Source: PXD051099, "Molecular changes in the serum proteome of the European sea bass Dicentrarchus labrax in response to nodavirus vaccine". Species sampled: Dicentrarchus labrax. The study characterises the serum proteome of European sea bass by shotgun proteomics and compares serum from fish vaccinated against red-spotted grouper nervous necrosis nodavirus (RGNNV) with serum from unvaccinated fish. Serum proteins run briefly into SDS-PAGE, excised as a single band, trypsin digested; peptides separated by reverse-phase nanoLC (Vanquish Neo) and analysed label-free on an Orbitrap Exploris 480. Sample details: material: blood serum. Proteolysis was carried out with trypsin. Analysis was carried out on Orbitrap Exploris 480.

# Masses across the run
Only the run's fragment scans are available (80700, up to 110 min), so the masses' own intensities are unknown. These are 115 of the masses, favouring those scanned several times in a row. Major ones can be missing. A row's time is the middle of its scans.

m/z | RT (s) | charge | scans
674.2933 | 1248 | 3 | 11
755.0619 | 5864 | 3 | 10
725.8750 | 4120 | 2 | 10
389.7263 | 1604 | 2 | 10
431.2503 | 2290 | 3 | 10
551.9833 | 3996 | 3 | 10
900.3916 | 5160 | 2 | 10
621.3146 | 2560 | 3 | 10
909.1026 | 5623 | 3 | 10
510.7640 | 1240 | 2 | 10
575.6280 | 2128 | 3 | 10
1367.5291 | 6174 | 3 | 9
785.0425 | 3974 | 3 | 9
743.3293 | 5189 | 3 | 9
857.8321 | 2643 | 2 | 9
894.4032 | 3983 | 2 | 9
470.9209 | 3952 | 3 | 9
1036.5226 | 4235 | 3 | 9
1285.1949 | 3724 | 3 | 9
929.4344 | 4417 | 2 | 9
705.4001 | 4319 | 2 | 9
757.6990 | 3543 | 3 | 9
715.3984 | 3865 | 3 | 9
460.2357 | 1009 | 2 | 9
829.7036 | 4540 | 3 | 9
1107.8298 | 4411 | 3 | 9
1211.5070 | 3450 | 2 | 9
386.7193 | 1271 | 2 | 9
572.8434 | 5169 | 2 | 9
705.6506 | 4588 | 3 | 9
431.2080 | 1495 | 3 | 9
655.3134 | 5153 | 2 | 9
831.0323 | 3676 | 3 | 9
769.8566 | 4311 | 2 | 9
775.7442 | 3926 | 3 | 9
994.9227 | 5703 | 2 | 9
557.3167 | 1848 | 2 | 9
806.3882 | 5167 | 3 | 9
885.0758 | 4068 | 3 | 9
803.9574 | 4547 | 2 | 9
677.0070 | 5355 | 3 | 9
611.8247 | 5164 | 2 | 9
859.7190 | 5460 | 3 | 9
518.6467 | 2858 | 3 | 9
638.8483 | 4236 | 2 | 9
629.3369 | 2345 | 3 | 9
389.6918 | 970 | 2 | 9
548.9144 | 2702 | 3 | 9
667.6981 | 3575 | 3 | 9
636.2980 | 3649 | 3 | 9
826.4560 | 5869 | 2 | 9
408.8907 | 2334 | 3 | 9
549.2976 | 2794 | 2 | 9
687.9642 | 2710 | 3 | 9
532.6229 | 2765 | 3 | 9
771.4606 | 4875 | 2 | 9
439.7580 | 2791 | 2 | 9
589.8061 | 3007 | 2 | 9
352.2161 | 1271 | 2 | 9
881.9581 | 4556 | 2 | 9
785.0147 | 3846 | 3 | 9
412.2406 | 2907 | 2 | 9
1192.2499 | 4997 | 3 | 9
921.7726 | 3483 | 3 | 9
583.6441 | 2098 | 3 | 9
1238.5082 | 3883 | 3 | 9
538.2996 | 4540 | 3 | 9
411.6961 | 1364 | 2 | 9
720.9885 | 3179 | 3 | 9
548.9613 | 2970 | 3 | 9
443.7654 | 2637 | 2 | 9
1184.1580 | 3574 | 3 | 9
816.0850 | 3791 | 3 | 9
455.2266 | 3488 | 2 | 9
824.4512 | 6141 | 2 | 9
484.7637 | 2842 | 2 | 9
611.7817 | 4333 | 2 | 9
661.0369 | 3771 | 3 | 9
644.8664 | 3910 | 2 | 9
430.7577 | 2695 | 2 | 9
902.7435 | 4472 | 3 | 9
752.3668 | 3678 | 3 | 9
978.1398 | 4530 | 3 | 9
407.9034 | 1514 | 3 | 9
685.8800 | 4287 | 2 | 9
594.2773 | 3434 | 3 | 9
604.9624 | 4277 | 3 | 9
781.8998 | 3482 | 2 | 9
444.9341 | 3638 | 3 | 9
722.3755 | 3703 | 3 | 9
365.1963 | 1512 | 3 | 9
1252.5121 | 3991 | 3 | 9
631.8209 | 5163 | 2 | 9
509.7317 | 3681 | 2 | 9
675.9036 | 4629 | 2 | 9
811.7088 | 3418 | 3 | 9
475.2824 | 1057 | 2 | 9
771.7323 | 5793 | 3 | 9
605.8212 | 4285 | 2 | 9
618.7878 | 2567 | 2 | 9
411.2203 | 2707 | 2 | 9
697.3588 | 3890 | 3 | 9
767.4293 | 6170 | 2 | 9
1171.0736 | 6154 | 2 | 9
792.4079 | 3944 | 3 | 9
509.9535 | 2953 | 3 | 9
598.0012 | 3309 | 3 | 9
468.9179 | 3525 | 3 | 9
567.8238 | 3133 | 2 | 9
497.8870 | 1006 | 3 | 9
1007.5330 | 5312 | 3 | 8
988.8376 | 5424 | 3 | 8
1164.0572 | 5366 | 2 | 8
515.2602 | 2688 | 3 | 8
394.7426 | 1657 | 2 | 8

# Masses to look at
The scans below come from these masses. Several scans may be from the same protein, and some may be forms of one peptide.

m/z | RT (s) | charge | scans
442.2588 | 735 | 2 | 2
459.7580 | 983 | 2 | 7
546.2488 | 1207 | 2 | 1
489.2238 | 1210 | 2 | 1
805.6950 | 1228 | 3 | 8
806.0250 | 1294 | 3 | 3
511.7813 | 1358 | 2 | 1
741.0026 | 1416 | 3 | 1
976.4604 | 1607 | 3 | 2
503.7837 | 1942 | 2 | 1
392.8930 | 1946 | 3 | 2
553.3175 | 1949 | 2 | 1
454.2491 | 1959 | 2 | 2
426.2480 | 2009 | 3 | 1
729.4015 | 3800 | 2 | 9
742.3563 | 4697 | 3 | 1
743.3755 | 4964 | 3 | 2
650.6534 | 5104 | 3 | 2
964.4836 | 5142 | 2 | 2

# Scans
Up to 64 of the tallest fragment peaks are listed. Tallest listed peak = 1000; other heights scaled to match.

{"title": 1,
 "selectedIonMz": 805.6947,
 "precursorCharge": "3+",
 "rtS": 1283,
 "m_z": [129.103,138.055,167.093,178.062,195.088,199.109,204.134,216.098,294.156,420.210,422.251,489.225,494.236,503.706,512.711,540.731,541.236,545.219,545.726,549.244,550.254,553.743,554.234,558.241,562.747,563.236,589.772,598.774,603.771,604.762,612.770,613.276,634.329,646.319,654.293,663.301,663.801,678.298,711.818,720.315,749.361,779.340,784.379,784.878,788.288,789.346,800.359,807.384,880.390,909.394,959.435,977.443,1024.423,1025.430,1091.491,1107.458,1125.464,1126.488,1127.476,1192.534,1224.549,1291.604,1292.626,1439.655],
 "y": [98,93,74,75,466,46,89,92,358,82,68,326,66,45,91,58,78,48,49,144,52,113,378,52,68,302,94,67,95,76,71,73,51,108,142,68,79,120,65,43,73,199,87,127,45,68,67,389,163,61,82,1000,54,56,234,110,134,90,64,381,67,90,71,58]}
Fragment matches: 204.134 is y2 +GK, 167.093 is y3++ +E, 420.210 is y4 +S, 678.298 is y6 +EE, 779.340 is y7 +T, 880.390 is y8 +T, 977.443 is y9 +P, 489.225 is y9++, 1091.491 is y10 +N, 1192.534 is y11 +T, 1291.604 is y12 +V, 195.088 is b2 +GH, 294.156 is b3 +V, 422.251 is b4 +K, 634.329 is b6 +PD, 749.361 is b7 +D, 909.394 is b8 +C(+57.02), 562.747 is b10++ +NT, 129.103 is y1-H2O, 959.435 is y9-H2O, 503.706 is b9-NH3++, 1107.458 is b10-NH3, 553.743 is b10-H2O++, 554.234 is b10-NH3++, 603.771 is b11-NH3++, 654.293 is b12-NH3++, 1126.488 is b21-NH3++, 199.109 is internal PT, 216.098 is internal NT, 558.241 is internal PTTEE
Candidate peptides:
  GHVKPDDC(+57.02)NTVTNPTTEESEGK [0.99]
Source protein: Complement component C9 (A0A8C4F532)

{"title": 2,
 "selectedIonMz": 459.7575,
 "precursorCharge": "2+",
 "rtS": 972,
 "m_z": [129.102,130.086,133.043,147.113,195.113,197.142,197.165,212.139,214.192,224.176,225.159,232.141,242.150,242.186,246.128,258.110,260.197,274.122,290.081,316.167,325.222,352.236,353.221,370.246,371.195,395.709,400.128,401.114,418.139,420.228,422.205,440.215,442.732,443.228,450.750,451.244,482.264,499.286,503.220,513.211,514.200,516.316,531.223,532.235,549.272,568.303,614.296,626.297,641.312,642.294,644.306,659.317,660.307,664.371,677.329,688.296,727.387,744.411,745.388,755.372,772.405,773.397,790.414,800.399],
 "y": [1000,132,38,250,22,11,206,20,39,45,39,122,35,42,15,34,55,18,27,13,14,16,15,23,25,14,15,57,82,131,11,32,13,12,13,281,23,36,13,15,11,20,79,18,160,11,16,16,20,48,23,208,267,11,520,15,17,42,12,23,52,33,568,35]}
Fragment matches: 147.113 is y1 +K, 260.197 is y2 +I, 420.228 is y3 +C(+57.02), 549.272 is y4 +E, 677.329 is y5 +Q, 790.414 is y6 +I, 395.709 is y6++, 242.186 is b2 +KI, 370.246 is b3 +Q, 499.286 is b4 +E, 659.317 is b5 +C(+57.02), 772.405 is b6 +I, 129.102 is y1-H2O, 130.086 is y1-NH3, 660.307 is y5-NH3, 224.176 is b2-H2O, 225.159 is b2-NH3, 352.236 is b3-H2O, 353.221 is b3-NH3, 482.264 is b4-NH3, 641.312 is b5-H2O, 642.294 is b5-NH3, 755.372 is b6-NH3, 214.192 is a2, 744.411 is a6, 450.750 is precursor-H2O++, 451.244 is precursor-NH3++, 242.150 is internal IQ, 246.128 is internal C(+57.02)I-CO, 258.110 is internal QE, 274.122 is internal C(+57.02)I, 290.081 is internal EC(+57.02), 371.195 is internal IQE, 400.128 is internal QEC(+57.02)-H2O, 418.139 is internal QEC(+57.02), 531.223 is internal IQEC(+57.02), 133.043 is imm(C(cam))
Candidate peptides:
  KIQEC(+57.02)IK [0.99]
Source protein: Complement component C9 (A0A8C4F532)

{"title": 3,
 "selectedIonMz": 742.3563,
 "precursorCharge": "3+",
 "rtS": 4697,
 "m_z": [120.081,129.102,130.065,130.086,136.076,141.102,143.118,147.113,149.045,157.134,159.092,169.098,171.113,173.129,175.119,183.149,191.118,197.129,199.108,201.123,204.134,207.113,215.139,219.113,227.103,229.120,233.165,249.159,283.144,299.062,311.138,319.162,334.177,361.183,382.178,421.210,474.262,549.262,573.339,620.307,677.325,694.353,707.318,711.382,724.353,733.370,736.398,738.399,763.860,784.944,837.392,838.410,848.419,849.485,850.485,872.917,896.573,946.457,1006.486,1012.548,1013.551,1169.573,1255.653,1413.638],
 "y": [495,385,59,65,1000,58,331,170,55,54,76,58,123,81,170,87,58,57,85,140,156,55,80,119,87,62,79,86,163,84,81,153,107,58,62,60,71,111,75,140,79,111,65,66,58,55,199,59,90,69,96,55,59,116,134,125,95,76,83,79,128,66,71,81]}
Fragment matches: 147.113 is y1 +K, 204.134 is y2 +G, 319.162 is y3 +N(+0.98), 848.419 is y7, 1006.486 is y9 +GT, 1169.573 is y10 +Y, 1413.638 is y12 +ED, 707.318 is y12++, 763.860 is y13++ +L, 837.392 is y14++ +F, 872.917 is y15++ +A, 946.457 is y16++ +F, 171.113 is b2 +GI, 334.177 is b3 +Y, 129.102 is y1-H2O, 130.086 is y1-NH3, 694.353 is y6-NH3, 143.118 is a2, 191.118 is internal FA-CO, 219.113 is internal FA, 283.144 is internal YF-CO, 311.138 is internal YF, 382.178 is internal YFA, 120.081 is imm(F), 136.076 is imm(Y)
Candidate peptides:
  GIYFAFLEDYGTHYTKN(+0.98)GK [0.99]
Source protein: Complement component C9 (A0A8C4F532)

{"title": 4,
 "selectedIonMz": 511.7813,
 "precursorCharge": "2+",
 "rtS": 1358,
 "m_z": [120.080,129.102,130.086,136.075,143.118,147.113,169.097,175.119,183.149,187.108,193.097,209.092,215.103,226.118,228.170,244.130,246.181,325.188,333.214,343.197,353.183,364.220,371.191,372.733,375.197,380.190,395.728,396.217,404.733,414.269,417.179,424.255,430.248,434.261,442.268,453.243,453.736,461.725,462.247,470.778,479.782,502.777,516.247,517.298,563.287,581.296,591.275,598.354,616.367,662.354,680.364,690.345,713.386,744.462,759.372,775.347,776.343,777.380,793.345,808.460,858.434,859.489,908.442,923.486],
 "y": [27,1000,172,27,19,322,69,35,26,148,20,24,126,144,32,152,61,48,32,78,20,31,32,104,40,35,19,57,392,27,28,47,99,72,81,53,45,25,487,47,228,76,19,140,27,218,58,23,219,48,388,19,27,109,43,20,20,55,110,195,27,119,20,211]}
Fragment matches: 147.113 is y1 +K, 246.181 is y2 +V, 333.214 is y3 +S, 434.261 is y4 +T, 581.296 is y5 +M(+15.99), 680.364 is y6 +V, 808.460 is y7 +K, 404.733 is y7++, 923.486 is y8 +D, 462.247 is y8++, 215.103 is b2 +VD, 343.197 is b3 +K, 442.268 is b4 +V, 690.345 is b6 +M(+15.99)T, 777.380 is b7 +S, 129.102 is y1-H2O, 130.086 is y1-NH3, 228.170 is y2-H2O, 517.298 is y5-CH4SO, 563.287 is y5-H2O, 616.367 is y6-CH4SO, 662.354 is y6-H2O, 744.462 is y7-CH4SO, 372.733 is y7-CH4SO++, 395.728 is y7-H2O++, 396.217 is y7-NH3++, 859.489 is y8-CH4SO, 430.248 is y8-CH4SO++, 453.243 is y8-H2O++, 453.736 is y8-NH3++, 325.188 is b3-H2O, 424.255 is b4-H2O, 713.386 is b7-CH4SO, 759.372 is b7-H2O, 380.190 is b7-H2O++, 858.434 is b8-H2O, 187.108 is a2, 414.269 is a4, 479.782 is precursor-CH4SO++, 502.777 is precursor-H2O++, 244.130 is internal DK
Candidate peptides:
  VDKVM(+15.99)TSVK [0.99]
Source protein: Complement component C9 (A0A8C4F532)

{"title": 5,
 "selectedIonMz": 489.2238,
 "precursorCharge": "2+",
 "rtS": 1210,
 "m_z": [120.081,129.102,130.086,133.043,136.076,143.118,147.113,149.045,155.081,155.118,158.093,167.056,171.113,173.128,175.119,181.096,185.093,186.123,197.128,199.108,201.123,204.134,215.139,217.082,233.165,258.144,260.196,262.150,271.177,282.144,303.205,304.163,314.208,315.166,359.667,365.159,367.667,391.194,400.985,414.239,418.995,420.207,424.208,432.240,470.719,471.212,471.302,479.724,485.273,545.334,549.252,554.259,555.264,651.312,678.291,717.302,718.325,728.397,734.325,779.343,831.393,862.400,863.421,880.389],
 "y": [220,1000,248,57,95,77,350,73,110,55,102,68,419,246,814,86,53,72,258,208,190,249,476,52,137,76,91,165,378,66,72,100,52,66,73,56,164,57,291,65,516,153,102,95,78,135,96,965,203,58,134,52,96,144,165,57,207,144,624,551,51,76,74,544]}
Relative to scan 1, the neutral mass is about 1437.63 Da lighter. The peaks in common include scan 1's y2, y4, y6, y7 and y8.
Fragment matches: 147.113 is y1 +K, 204.134 is y2 +G, 420.207 is y4 +SE, 549.252 is y5 +E, 678.291 is y6 +E, 779.343 is y7 +T, 880.389 is y8 +T, 199.108 is b2 +PT, 129.102 is y1-H2O, 130.086 is y1-NH3, 186.123 is y2-H2O, 315.166 is y3-H2O, 181.096 is b2-H2O, 282.144 is b3-H2O, 171.113 is a2
Candidate peptides:
  PTTEESEGK [0.99]
Source protein: Complement component C9 (A0A8C4F532)

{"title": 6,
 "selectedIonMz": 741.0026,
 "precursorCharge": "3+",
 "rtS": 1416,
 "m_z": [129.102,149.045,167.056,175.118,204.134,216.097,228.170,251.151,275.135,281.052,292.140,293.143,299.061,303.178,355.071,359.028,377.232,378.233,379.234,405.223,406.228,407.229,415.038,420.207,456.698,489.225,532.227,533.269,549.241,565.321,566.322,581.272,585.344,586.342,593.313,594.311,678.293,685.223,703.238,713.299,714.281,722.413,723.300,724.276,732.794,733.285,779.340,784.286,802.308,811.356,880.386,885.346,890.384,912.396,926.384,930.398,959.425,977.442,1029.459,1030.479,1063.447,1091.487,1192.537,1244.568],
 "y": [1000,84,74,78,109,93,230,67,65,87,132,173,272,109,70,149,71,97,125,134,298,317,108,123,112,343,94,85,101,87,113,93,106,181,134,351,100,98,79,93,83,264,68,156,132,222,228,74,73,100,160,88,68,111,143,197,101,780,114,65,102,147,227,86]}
Compared with scan 1, this peptide measures about 194.08 Da lighter. Shared peaks include that scan's y4, y6, y7, y8, y9, y9++, y10 and y11. Shifted by that mass: that scan's b4 to 228.170 (b2 here).
Fragment matches: 204.134 is y2 +GK, 420.207 is y4 +SE, 549.241 is y5 +E, 275.135 is y5++, 678.293 is y6 +E, 779.340 is y7 +T, 880.386 is y8 +T, 977.442 is y9 +P, 489.225 is y9++, 1091.487 is y10 +N, 1192.537 is y11 +T, 228.170 is b2 +VK, 930.398 is b8, 1029.459 is b9 +V, 1244.568 is b11 +TN, 129.102 is y1-H2O, 532.227 is y5-NH3, 959.425 is y9-H2O, 912.396 is b8-H2O, 456.698 is b8-H2O++, 703.238 is internal PDDC(+57.02)NT
Candidate peptides:
  VKPDDC(+57.02)NTVTNPTTEESEGK [0.99]
Source protein: Complement component C9 (A0A8C4F532)

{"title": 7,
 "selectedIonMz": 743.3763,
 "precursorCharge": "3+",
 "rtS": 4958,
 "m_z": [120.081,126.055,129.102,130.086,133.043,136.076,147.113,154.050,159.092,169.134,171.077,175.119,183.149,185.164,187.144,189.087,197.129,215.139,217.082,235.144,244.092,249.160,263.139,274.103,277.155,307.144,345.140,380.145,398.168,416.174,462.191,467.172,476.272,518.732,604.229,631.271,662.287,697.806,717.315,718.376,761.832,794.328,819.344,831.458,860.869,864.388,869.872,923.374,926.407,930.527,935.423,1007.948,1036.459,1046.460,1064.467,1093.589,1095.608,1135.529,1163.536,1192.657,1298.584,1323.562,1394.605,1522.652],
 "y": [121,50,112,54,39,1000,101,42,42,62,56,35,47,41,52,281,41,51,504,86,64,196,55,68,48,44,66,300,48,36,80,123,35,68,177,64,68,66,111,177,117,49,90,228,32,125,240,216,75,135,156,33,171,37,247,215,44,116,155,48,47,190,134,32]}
Fragment matches: 147.113 is y1 +K, 476.272 is y4 +DTI, 718.376 is y6 +NQ, 831.458 is y7 +L, 930.527 is y8 +V, 1093.589 is y9 +Y, 1192.657 is y10 +V, 631.271 is b7, 794.328 is b8 +Y, 923.374 is b9 +E, 462.191 is b9++, 1036.459 is b10 +L, 518.732 is b10++, 1135.529 is b11 +V, 1298.584 is b12 +Y, 129.102 is y1-H2O, 130.086 is y1-NH3, 244.092 is internal GGE, 345.140 is internal QDT, 136.076 is imm(Y)
Candidate peptides:
  N(+0.98)GKSGGEYELVYVLNQDTIK [0.95]
Source protein: Complement component C9 (A0A8C4F532)

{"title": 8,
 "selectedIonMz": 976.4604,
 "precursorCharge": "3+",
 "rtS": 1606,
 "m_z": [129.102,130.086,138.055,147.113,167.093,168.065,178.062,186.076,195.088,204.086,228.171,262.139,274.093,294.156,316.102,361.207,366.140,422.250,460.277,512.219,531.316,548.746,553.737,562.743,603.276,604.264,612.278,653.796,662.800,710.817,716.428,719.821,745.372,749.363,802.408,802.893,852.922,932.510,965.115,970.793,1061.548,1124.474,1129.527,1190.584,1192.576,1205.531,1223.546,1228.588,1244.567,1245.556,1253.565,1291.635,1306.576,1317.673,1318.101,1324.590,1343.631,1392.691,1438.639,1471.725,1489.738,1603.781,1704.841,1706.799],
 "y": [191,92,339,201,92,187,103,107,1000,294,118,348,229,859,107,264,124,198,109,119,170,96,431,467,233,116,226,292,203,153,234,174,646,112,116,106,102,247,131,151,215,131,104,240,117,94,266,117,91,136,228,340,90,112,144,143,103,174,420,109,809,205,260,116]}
Against scan 1, the neutral mass is about 512.30 Da heavier. Recurring here: scan 1's b2, b3, b4, b7 and b10++. Moved by the same mass: that scan's y2 to 716.428 (y7 here), y4 to 932.510 (y9 here), y6 to 1190.584 (y11 here), y7 to 1291.635 (y12 here), y8 to 1392.691 (y13 here).
Fragment matches: 147.113 is y1 +K, 262.139 is y2 +D, 361.207 is y3 +V, 460.277 is y4 +V, 531.316 is y5 +A, 716.428 is y7 +GK, 932.510 is y9 +SE, 1061.548 is y10 +E, 1190.584 is y11 +E, 1291.635 is y12 +T, 1392.691 is y13 +T, 1489.738 is y14 +P, 745.372 is y14++, 1603.781 is y15 +N, 1704.841 is y16 +T, 852.922 is y16++, 1253.565 is y23++, 195.088 is b2 +GH, 294.156 is b3 +V, 422.250 is b4 +K, 749.363 is b7 +PDD, 512.219 is b9++ +C(+57.02)N, 1124.474 is b10 +T, 562.743 is b10++, 1223.546 is b11 +V, 612.278 is b11++, 1324.590 is b12 +T, 662.800 is b12++, 1438.639 is b13 +N, 719.821 is b13++, 129.102 is y1-H2O, 130.086 is y1-NH3, 1471.725 is y14-H2O, 1244.567 is y23-H2O++, 553.737 is b10-H2O++, 1205.531 is b11-H2O, 603.276 is b11-H2O++, 1306.576 is b12-H2O, 653.796 is b12-H2O++, 710.817 is b13-H2O++, 167.093 is a2, 970.793 is precursor-NH3+++, 228.171 is internal VK
Candidate peptides:
  GHVKPDDC(+57.02)NTVTNPTTEESEGKAVVDK [0.99]
Source protein: Complement component C9 (A0A8C4F532)

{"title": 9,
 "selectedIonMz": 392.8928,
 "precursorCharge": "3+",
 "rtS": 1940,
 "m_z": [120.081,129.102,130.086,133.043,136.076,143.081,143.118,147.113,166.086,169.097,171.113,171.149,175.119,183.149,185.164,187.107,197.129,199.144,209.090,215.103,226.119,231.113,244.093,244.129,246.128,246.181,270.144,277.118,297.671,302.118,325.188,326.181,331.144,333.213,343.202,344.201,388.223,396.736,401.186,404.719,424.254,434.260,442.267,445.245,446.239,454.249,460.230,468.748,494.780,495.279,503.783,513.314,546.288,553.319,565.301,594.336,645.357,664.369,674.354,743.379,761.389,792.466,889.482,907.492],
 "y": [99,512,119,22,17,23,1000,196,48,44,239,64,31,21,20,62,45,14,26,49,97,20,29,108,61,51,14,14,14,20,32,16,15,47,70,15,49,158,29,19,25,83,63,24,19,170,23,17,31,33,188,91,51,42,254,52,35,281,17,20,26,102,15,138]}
Relative to scan 4, this peptide measures about 154.11 Da heavier. Shared peaks include that scan's y1, y2, y3 and y4.
Fragment matches: 147.113 is y1 +K, 246.181 is y2 +V, 333.213 is y3 +S, 434.260 is y4 +T, 565.301 is y5 +M, 664.369 is y6 +V, 792.466 is y7 +K, 396.736 is y7++, 907.492 is y8 +D, 454.249 is y8++, 503.783 is y9++ +V, 553.319 is y10++ +V, 171.113 is b2 +AV, 129.102 is y1-H2O, 130.086 is y1-NH3, 388.223 is y7-NH3++, 889.482 is y8-H2O, 445.245 is y8-H2O++, 494.780 is y9-H2O++, 143.118 is a2, 169.097 is internal SV-H2O, 171.149 is internal VV-CO, 187.107 is internal SV, 199.144 is internal VV, 215.103 is internal VD, 244.129 is internal DK, 442.267 is internal VVDK, 495.279 is y9-H2O++ iso1
Candidate peptides:
  AVVDKVMTSVK [0.99]
Source protein: Complement component C9 (A0A8C4F532)

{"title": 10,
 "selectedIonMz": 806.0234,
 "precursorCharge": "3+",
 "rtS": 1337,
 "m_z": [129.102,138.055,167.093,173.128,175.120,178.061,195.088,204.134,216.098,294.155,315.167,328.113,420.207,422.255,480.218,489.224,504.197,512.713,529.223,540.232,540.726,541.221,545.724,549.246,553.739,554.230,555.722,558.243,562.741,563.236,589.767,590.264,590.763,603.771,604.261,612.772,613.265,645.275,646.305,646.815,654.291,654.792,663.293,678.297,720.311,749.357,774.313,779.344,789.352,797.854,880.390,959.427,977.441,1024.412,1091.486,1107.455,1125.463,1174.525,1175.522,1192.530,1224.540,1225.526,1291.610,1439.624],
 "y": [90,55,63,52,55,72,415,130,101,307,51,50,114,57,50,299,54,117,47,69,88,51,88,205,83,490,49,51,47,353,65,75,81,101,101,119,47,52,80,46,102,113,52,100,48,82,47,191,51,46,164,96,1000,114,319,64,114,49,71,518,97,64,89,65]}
Relative to scan 1, this peptide measures about 0.99 Da heavier. Shared peaks include scan 1's y6, y7, y8, y9, y9++, y10, y11 and y12. Moved by the same mass, divided by the ion's charge: that scan's b10++ to 563.236.
Fragment matches: 204.134 is y2 +GK, 167.093 is y3++ +E, 420.207 is y4 +S, 549.246 is y5 +E, 678.297 is y6 +E, 779.344 is y7 +T, 880.390 is y8 +T, 977.441 is y9 +P, 489.224 is y9++, 1091.486 is y10 +N, 1192.530 is y11 +T, 1291.610 is y12 +V, 646.305 is y12++, 195.088 is b2 +GH, 294.155 is b3 +V, 422.255 is b4 +K, 749.357 is b7 +PDD, 1024.412 is b9 +C(+57.02)N(+0.98), 512.713 is b9++, 1125.463 is b10 +T, 563.236 is b10++, 1224.540 is b11 +V, 612.772 is b11++, 663.293 is b12++ +T, 1439.624 is b13 +N, 720.311 is b13++, 129.102 is y1-H2O, 315.167 is y3-H2O, 959.427 is y9-H2O, 480.218 is y9-H2O++, 1174.525 is y11-H2O, 1175.522 is y11-NH3, 504.197 is b9-NH3++, 1107.455 is b10-H2O, 554.230 is b10-H2O++, 603.771 is b11-H2O++, 604.261 is b11-NH3++, 654.291 is b12-H2O++, 216.098 is internal TN, 328.113 is internal PDD, 558.243 is internal PTTEE, 645.275 is internal PTTEES, 654.792 is b12-H2O++ iso1
Candidate peptides:
  GHVKPDDC(+57.02)N(+0.98)TVTNPTTEESEGK [0.98]
Source protein: Complement component C9 (A0A8C4F532)

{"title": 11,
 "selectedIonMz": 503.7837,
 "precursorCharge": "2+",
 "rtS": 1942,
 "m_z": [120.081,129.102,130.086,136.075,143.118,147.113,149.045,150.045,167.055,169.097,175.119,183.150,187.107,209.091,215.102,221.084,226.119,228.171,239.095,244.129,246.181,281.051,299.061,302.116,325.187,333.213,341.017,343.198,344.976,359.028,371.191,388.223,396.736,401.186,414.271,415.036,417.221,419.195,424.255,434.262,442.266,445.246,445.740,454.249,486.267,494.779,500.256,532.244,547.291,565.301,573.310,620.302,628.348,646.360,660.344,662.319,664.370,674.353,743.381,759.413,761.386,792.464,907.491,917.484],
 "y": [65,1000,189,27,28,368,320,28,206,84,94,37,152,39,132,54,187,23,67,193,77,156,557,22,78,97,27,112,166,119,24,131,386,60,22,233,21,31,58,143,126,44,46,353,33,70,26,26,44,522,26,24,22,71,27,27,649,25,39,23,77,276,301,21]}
Against scan 4, the neutral mass is about 16.00 Da lighter. Recurring here: scan 4's b2, b3, b4, y1, y2, y3 and y4. Shifted by that mass: scan 4's b6 to 674.353, b7 to 761.386, y5 to 565.301, y6 to 664.370, y7 to 792.464.
Fragment matches: 147.113 is y1 +K, 246.181 is y2 +V, 333.213 is y3 +S, 434.262 is y4 +T, 565.301 is y5 +M, 664.370 is y6 +V, 792.464 is y7 +K, 396.736 is y7++, 907.491 is y8 +D, 454.249 is y8++, 215.102 is b2 +VD, 343.198 is b3 +K, 442.266 is b4 +V, 573.310 is b5 +M, 674.353 is b6 +T, 761.386 is b7 +S, 129.102 is y1-H2O, 130.086 is y1-NH3, 228.171 is y2-H2O, 547.291 is y5-H2O, 646.360 is y6-H2O, 388.223 is y7-NH3++, 445.246 is y8-H2O++, 445.740 is y8-NH3++, 325.187 is b3-H2O, 424.255 is b4-H2O, 743.381 is b7-H2O, 187.107 is a2, 414.271 is a4, 494.779 is precursor-H2O++, 244.129 is internal DK, 419.195 is internal VMTS
Candidate peptides:
  VDKVMTSVK [0.99]
Source protein: Complement component C9 (A0A8C4F532)

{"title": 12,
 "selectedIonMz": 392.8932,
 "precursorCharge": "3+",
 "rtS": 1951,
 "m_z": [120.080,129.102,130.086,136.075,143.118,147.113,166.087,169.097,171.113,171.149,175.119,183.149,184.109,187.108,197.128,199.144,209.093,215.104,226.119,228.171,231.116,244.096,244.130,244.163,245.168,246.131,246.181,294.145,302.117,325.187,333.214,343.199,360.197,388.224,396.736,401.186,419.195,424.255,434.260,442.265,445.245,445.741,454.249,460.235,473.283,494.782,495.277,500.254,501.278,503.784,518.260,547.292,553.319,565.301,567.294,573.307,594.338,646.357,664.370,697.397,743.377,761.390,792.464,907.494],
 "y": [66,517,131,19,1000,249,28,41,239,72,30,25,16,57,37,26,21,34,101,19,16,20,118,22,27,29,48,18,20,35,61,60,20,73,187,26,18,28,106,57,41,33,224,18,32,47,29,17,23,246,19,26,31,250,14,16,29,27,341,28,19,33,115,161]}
The same precursor as scan 9 and at about the same time. Shared peaks include scan 9's y5, y6, y7, y7++, y8, y8++, y9++ and y10++.
Fragment matches: 147.113 is y1 +K, 246.181 is y2 +V, 333.214 is y3 +S, 434.260 is y4 +T, 565.301 is y5 +M, 664.370 is y6 +V, 792.464 is y7 +K, 396.736 is y7++, 907.494 is y8 +D, 454.249 is y8++, 503.784 is y9++ +V, 553.319 is y10++ +V, 171.113 is b2 +AV, 129.102 is y1-H2O, 130.086 is y1-NH3, 228.171 is y2-H2O, 547.292 is y5-H2O, 646.357 is y6-H2O, 388.224 is y7-NH3++, 445.245 is y8-H2O++, 445.741 is y8-NH3++, 494.782 is y9-H2O++, 143.118 is a2, 169.097 is internal SV-H2O, 171.149 is internal VV-CO, 187.108 is internal SV, 199.144 is internal VV, 215.104 is internal VD, 231.116 is internal VM, 244.130 is internal DK, 343.199 is internal VDK, 419.195 is internal VMTS, 442.265 is internal VVDK
Candidate peptides:
  AVVDKVMTSVK [0.99]
Source protein: Complement component C9 (A0A8C4F532)

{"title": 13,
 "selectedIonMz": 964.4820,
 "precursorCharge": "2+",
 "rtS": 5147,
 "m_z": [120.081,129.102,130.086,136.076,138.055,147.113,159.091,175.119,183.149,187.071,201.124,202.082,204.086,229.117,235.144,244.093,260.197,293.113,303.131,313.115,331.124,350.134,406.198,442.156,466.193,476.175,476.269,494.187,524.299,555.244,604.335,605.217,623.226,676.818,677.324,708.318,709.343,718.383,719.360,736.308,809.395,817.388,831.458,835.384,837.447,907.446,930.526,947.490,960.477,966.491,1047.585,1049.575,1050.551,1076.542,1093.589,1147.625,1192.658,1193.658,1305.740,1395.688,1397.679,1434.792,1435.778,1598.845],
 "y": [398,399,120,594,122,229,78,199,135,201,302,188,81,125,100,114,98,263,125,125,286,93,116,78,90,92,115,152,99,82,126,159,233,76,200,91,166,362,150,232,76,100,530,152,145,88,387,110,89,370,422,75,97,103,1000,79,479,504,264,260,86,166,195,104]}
Compared with scan 7, the neutral mass is about 300.16 Da lighter. Shared peaks include scan 7's y1, y4, y7, y8, y9 and y10. Shifted by that mass: scan 7's b9 to 623.226 (b6 here), b10 to 736.308 (b7 here), b11 to 835.384 (b8 here).
Fragment matches: 147.113 is y1 +K, 260.197 is y2 +I, 476.269 is y4 +DT, 604.335 is y5 +Q, 831.458 is y7 +LN, 930.526 is y8 +V, 1093.589 is y9 +Y, 1192.658 is y10 +V, 1305.740 is y11 +L, 1434.792 is y12 +E, 202.082 is b3 +SGG, 331.124 is b4 +E, 494.187 is b5 +Y, 623.226 is b6 +E, 736.308 is b7 +L, 835.384 is b8 +V, 129.102 is y1-H2O, 130.086 is y1-NH3, 313.115 is b4-H2O, 476.175 is b5-H2O, 605.217 is b6-H2O, 303.131 is a4, 466.193 is a5, 708.318 is a7, 187.071 is internal GE, 244.093 is internal QD, 293.113 is internal EY, 350.134 is internal GEY, 406.198 is internal YEL, 136.076 is imm(Y), 1193.658 is y10 iso1
Candidate peptides:
  SGGEYELVYVLNQDTIK [0.99]
Source protein: Complement component C9 (A0A8C4F532)

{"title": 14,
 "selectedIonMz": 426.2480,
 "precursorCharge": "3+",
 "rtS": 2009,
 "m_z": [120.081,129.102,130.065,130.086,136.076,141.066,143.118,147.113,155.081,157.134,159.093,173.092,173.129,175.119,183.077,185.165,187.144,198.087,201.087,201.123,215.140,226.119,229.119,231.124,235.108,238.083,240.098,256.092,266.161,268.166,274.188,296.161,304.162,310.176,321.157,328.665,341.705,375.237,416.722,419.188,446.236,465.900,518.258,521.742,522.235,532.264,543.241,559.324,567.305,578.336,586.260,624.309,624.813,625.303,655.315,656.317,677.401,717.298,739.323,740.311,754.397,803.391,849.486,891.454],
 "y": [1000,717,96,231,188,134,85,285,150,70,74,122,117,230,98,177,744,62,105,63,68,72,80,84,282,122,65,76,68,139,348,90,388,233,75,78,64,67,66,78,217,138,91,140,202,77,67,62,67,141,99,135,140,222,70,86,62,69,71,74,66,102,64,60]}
Fragment matches: 147.113 is y1 +K, 578.336 is y5, 677.401 is y6 +V, 849.486 is y8 +TA, 129.102 is y1-H2O, 130.086 is y1-NH3, 198.087 is b3-H2O
Candidate peptides:
  GGTLVTAVAMKTK [0.90]
Source protein: Complement component C9 (A0A8C4F532)

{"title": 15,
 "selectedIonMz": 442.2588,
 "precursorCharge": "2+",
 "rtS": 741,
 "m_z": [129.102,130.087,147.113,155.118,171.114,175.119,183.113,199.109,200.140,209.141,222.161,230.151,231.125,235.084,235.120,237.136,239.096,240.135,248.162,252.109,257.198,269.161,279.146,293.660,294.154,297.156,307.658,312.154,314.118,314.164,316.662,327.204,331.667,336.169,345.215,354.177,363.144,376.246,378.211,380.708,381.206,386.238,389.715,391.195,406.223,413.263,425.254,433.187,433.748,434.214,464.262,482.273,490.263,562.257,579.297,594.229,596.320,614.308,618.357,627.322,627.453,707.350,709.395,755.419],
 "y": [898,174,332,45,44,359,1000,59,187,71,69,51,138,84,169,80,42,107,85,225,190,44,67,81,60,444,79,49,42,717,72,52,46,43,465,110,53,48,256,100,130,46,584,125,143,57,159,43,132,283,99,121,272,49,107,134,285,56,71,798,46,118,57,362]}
Fragment matches: 175.119 is y1 +R, 391.195 is y3 +TD, 490.263 is y4 +V, 627.322 is y5 +H, 314.164 is y5++, 755.419 is y6 +K, 378.211 is y6++, 257.198 is b2 +KK, 709.395 is b6, 376.246 is b3-H2O, 433.748 is precursor-NH3++
Candidate peptides:
  KKHVTDR [0.90]
Source protein: Complement component C9 (A0A8C4F532)

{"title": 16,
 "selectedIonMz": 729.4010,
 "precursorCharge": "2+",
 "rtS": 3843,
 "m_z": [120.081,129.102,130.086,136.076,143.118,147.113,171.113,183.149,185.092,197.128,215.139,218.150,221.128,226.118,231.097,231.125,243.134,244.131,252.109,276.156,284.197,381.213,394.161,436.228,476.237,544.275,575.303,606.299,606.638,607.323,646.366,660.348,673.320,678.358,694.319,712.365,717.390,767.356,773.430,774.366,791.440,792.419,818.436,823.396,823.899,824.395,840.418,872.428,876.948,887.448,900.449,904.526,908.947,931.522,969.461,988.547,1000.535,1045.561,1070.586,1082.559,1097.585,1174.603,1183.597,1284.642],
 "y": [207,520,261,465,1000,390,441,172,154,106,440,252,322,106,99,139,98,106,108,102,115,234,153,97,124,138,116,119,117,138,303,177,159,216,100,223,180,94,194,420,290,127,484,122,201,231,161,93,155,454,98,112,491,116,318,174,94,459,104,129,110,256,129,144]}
Fragment matches: 717.390 is y7, 818.436 is y8 +T, 931.522 is y9 +I, 988.547 is y10 +G, 1045.561 is y11 +G, 1174.603 is y12 +E, 171.113 is b2 +LG, 284.197 is b3 +I, 143.118 is a2
Candidate peptides:
  LGIEGGITAGDVTVR [0.99]
Source protein: Complement component C9 (A0A8C4F532)
Further peaks fit a co-eluting peptide: EIGGHLAILTTIEQHEAVEK (3+), giving 147.113 is y1, 243.134 is b2, 276.156 is y2, 575.303 is y5, 607.323 is b6, 678.358 is b7, 712.365 is y6, 791.440 is b8, 840.418 is y7, 904.526 is b9, 969.461 is y8, 1183.597 is y10, 1284.642 is y11

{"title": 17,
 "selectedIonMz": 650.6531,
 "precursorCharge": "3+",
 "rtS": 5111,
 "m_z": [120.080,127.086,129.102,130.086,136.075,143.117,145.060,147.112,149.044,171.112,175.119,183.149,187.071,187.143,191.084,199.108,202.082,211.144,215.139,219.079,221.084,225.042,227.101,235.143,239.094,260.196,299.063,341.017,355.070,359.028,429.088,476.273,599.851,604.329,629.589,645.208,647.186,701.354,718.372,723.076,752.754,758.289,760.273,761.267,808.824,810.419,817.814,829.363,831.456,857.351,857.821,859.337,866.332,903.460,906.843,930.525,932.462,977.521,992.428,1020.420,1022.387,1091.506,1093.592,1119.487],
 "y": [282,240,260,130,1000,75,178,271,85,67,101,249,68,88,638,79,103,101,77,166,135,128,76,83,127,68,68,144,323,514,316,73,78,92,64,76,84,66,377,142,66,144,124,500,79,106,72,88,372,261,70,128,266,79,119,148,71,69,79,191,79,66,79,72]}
Against scan 13, this peptide measures about 21.99 Da heavier. Shared peaks include that scan's b3, y1, y2, y4, y5, y7, y8 and y9. Moved by the same mass: that scan's b6 to 645.208, b7 to 758.289.
Fragment matches: 147.112 is y1 +K, 260.196 is y2 +I, 476.273 is y4 +DT, 604.329 is y5 +Q, 718.372 is y6 +N, 831.456 is y7 +L, 930.525 is y8 +V, 1093.592 is y9 +Y, 810.419 is y13++, 903.460 is y15++ +GE, 145.060 is b2 +SG, 202.082 is b3 +G, 645.208 is b6 +EYE(+21.98), 758.289 is b7 +L, 857.351 is b8 +V, 1020.420 is b9 +Y, 1119.487 is b10 +V, 129.102 is y1-H2O, 130.086 is y1-NH3, 701.354 is y6-NH3, 829.363 is a8, 992.428 is a9, 1091.506 is a10, 136.075 is imm(Y)
Candidate peptides:
  SGGEYELVYVLNQDTIK with a sodium ion in place of a proton (+21.982 Da); the site is not settled [0.90]
Source protein: Complement component C9 (A0A8C4F532)

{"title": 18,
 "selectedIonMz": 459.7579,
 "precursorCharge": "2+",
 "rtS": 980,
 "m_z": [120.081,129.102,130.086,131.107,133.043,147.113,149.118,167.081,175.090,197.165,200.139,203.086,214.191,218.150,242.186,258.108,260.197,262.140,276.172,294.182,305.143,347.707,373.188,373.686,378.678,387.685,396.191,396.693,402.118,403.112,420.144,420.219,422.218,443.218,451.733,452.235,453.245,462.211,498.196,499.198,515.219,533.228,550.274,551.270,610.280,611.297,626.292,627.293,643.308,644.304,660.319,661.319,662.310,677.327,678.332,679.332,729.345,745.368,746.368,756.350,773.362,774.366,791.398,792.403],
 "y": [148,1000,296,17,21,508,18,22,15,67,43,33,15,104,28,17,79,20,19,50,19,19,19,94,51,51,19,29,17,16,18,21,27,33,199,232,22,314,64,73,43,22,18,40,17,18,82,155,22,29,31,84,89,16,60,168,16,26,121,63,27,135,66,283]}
The same precursor as scan 2 and at about the same time. Recurring here: scan 2's b2, y1, y2 and y5.
Fragment matches: 147.113 is y1 +K, 260.197 is y2 +I, 677.327 is y5 +QEC(+57.02), 242.186 is b2 +KI, 129.102 is y1-H2O, 130.086 is y1-NH3, 214.191 is a2, 133.043 is imm(C(cam))
Candidate peptides:
  KIQEC(+57.02)IK [0.90]
Source protein: Complement component C9 (A0A8C4F532)

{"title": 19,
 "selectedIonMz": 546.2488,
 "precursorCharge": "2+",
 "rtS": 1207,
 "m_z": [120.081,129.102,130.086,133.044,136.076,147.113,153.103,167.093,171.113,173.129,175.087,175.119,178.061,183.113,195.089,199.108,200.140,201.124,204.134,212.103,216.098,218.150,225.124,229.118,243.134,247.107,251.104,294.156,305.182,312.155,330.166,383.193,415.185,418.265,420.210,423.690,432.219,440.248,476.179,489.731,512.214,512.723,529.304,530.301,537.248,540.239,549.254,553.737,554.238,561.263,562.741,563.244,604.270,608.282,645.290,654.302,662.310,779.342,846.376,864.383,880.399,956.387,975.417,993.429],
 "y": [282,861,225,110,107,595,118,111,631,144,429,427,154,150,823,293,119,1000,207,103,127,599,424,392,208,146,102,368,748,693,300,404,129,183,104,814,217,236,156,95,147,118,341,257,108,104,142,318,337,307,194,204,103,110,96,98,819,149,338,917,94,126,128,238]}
Relative to scan 5, the neutral mass is about 114.05 Da heavier. Shared peaks include scan 5's y1, y2, y4, y5 and y7.
Fragment matches: 147.113 is y1 +K, 204.134 is y2 +G, 420.210 is y4 +SE, 549.254 is y5 +E, 779.342 is y7 +TE, 212.103 is b2 +NP, 129.102 is y1-H2O, 130.086 is y1-NH3
Candidate peptides:
  NPTTEESEGK [0.85]
Source protein: Complement component C9 (A0A8C4F532)

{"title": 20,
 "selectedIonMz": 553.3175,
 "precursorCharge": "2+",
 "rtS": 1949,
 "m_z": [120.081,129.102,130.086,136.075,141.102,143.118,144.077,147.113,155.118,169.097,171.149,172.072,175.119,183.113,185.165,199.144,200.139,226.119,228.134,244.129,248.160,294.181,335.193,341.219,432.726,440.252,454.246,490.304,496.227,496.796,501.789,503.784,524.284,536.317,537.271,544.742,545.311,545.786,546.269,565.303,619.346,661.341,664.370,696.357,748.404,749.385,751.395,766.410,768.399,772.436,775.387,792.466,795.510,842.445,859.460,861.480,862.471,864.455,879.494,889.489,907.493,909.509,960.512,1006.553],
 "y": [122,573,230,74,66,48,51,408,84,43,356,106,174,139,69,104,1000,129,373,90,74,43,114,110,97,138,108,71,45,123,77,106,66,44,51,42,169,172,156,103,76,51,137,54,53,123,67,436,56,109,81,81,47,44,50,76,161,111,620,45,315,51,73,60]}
Relative to scan 9, this peptide measures about 71.04 Da lighter. Recurring here: that scan's y1, y5, y6, y7, y8, y8++ and y9++.
Fragment matches: 147.113 is y1 +K, 565.303 is y5, 664.370 is y6 +V, 792.466 is y7 +K, 907.493 is y8 +D, 454.246 is y8++, 1006.553 is y9 +V, 503.784 is y9++, 199.144 is b2 +VV, 129.102 is y1-H2O, 130.086 is y1-NH3, 889.489 is y8-H2O, 842.445 is b8-H2O, 171.149 is a2
Candidate peptides:
  VVDKVMTSVK [0.99]
Source protein: Complement component C9 (A0A8C4F532)

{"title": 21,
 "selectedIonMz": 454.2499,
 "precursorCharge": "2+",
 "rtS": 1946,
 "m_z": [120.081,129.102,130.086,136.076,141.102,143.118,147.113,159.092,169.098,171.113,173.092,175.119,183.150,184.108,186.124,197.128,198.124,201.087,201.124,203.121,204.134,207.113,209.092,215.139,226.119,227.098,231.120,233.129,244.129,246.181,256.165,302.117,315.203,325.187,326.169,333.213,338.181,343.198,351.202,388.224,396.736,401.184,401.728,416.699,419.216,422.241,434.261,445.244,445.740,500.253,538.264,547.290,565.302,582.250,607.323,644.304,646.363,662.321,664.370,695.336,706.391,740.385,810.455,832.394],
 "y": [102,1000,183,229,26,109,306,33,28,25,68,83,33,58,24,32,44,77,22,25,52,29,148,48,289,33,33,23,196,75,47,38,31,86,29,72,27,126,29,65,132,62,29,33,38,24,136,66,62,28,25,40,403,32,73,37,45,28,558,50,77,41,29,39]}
Relative to scan 11, the neutral mass is about 99.07 Da lighter. The peaks in common include scan 11's y1, y2, y3, y4, y5, y6 and y7++. Shifted by that mass: that scan's b3 to 244.129 (b2 here), b4 to 343.198 (b3 here), b7 to 662.321 (b6 here).
Fragment matches: 147.113 is y1 +K, 246.181 is y2 +V, 333.213 is y3 +S, 434.261 is y4 +T, 565.302 is y5 +M, 664.370 is y6 +V, 396.736 is y7++ +K, 244.129 is b2 +DK, 343.198 is b3 +V, 662.321 is b6 +MTS, 129.102 is y1-H2O, 130.086 is y1-NH3, 547.290 is y5-H2O, 646.363 is y6-H2O, 388.224 is y7-NH3++, 226.119 is b2-H2O, 325.187 is b3-H2O, 326.169 is b3-NH3, 644.304 is b6-H2O, 315.203 is a3, 445.244 is precursor-H2O++, 445.740 is precursor-NH3++
Candidate peptides:
  DKVMTSVK [0.99]
Source protein: Complement component C9 (A0A8C4F532)

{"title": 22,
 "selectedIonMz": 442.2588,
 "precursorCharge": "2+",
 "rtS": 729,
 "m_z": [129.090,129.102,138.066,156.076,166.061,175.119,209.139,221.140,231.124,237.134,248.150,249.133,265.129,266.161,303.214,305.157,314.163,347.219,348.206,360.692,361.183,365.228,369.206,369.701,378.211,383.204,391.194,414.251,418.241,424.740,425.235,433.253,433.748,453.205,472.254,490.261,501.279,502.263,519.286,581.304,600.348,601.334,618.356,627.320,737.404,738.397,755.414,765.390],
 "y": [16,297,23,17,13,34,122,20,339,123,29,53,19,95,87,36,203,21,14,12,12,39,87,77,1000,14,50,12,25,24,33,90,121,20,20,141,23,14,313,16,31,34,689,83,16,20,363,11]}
Fragment matches: 303.214 is y2 +RK, 418.241 is y3 +D, 519.286 is y4 +T, 618.356 is y5 +V, 755.414 is y6 +H, 378.211 is y6++, 266.161 is b2 +KH, 365.228 is b3 +V, 581.304 is b5 +TD, 737.404 is b6 +R, 369.206 is b6++, 129.102 is y1-H2O, 501.279 is y4-H2O, 502.263 is y4-NH3, 600.348 is y5-H2O, 601.334 is y5-NH3, 369.701 is y6-NH3++, 248.150 is b2-H2O, 249.133 is b2-NH3, 347.219 is b3-H2O, 348.206 is b3-NH3, 360.692 is b6-NH3++, 433.253 is precursor-H2O++, 433.748 is precursor-NH3++, 209.139 is internal HV-CO, 237.134 is internal HV, 453.205 is internal HVTD
Candidate peptides:
  KHVTDRK [0.99]
Source protein: Complement component C9 (A0A8C4F532)

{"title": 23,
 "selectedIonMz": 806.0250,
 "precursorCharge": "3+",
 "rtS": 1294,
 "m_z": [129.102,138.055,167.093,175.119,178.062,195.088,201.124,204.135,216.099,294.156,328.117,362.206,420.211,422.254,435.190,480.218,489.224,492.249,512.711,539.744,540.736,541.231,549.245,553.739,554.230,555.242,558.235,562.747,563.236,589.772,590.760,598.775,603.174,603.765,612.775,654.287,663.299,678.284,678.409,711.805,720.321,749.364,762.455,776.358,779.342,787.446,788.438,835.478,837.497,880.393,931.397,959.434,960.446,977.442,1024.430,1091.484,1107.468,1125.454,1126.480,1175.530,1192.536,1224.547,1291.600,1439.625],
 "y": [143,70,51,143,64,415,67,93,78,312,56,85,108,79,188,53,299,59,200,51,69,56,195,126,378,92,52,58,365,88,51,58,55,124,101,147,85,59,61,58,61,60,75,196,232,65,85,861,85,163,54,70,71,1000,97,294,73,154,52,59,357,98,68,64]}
Same precursor as scan 10. Shared peaks include that scan's y6, y7, y8, y9, y9++, y10, y11 and y12.
Fragment matches: 204.135 is y2 +GK, 167.093 is y3++ +E, 420.211 is y4 +S, 549.245 is y5 +E, 678.284 is y6 +E, 779.342 is y7 +T, 880.393 is y8 +T, 977.442 is y9 +P, 489.224 is y9++, 1091.484 is y10 +N, 1192.536 is y11 +T, 1291.600 is y12 +V, 195.088 is b2 +GH, 294.156 is b3 +V, 422.254 is b4 +K, 749.364 is b7 +PDD, 1024.430 is b9 +C(+57.02)N(+0.98), 512.711 is b9++, 1125.454 is b10 +T, 563.236 is b10++, 1224.547 is b11 +V, 612.775 is b11++, 663.299 is b12++ +T, 1439.625 is b13 +N, 720.321 is b13++, 129.102 is y1-H2O, 959.434 is y9-H2O, 480.218 is y9-H2O++, 1107.468 is b10-H2O, 554.230 is b10-H2O++, 603.765 is b11-H2O++, 654.287 is b12-H2O++, 711.805 is b13-NH3++, 1126.480 is b21-H2O++, 201.124 is internal TV, 216.099 is internal TN, 328.117 is internal PDD, 603.174 is internal PDDC(+57.02)N(+0.98)
Candidate peptides:
  GHVKPDDC(+57.02)N(+0.98)TVTNPTTEESEGK [0.98]
Source protein: Complement component C9 (A0A8C4F532)

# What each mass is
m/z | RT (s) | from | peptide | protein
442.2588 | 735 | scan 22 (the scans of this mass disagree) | KHVTDRK | Complement component C9 (A0A8C4F532)
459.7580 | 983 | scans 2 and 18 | KIQEC(+57.02)IK | Complement component C9 (A0A8C4F532)
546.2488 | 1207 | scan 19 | NPTTEESEGK | Complement component C9 (A0A8C4F532)
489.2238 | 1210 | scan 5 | PTTEESEGK | Complement component C9 (A0A8C4F532)
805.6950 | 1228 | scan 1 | GHVKPDDC(+57.02)NTVTNPTTEESEGK | Complement component C9 (A0A8C4F532)
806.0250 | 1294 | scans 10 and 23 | GHVKPDDC(+57.02)N(+0.98)TVTNPTTEESEGK | Complement component C9 (A0A8C4F532)
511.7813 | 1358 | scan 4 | VDKVM(+15.99)TSVK | Complement component C9 (A0A8C4F532)
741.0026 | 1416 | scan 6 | VKPDDC(+57.02)NTVTNPTTEESEGK | Complement component C9 (A0A8C4F532)
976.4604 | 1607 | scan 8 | GHVKPDDC(+57.02)NTVTNPTTEESEGKAVVDK | Complement component C9 (A0A8C4F532)
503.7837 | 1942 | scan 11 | VDKVMTSVK | Complement component C9 (A0A8C4F532)
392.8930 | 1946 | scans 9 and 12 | AVVDKVMTSVK | Complement component C9 (A0A8C4F532)
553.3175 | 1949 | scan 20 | VVDKVMTSVK | Complement component C9 (A0A8C4F532)
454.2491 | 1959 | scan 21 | DKVMTSVK | Complement component C9 (A0A8C4F532)
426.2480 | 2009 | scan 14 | GGTLVTAVAMKTK | Complement component C9 (A0A8C4F532)
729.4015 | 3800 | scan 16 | LGIEGGITAGDVTVR | Complement component C9 (A0A8C4F532)
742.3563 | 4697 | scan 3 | GIYFAFLEDYGTHYTKN(+0.98)GK | Complement component C9 (A0A8C4F532)
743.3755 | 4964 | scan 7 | N(+0.98)GKSGGEYELVYVLNQDTIK | Complement component C9 (A0A8C4F532)
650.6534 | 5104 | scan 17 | SGGEYELVYVLNQDTIK + a sodium ion in place of a proton (+21.982 Da) (site open) | Complement component C9 (A0A8C4F532)
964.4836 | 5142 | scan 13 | SGGEYELVYVLNQDTIK | Complement component C9 (A0A8C4F532)

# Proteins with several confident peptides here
- Scans 1, 2, 3, 4, 5, 6, 7, 8, 9, 10, 11, 12, 13, 14, 15, 16, 17, 18, 19, 20, 21, 22 and 23: 17 peptides of Complement component C9 (A0A8C4F532). These scans cover residues 385-495 of its 654 residues.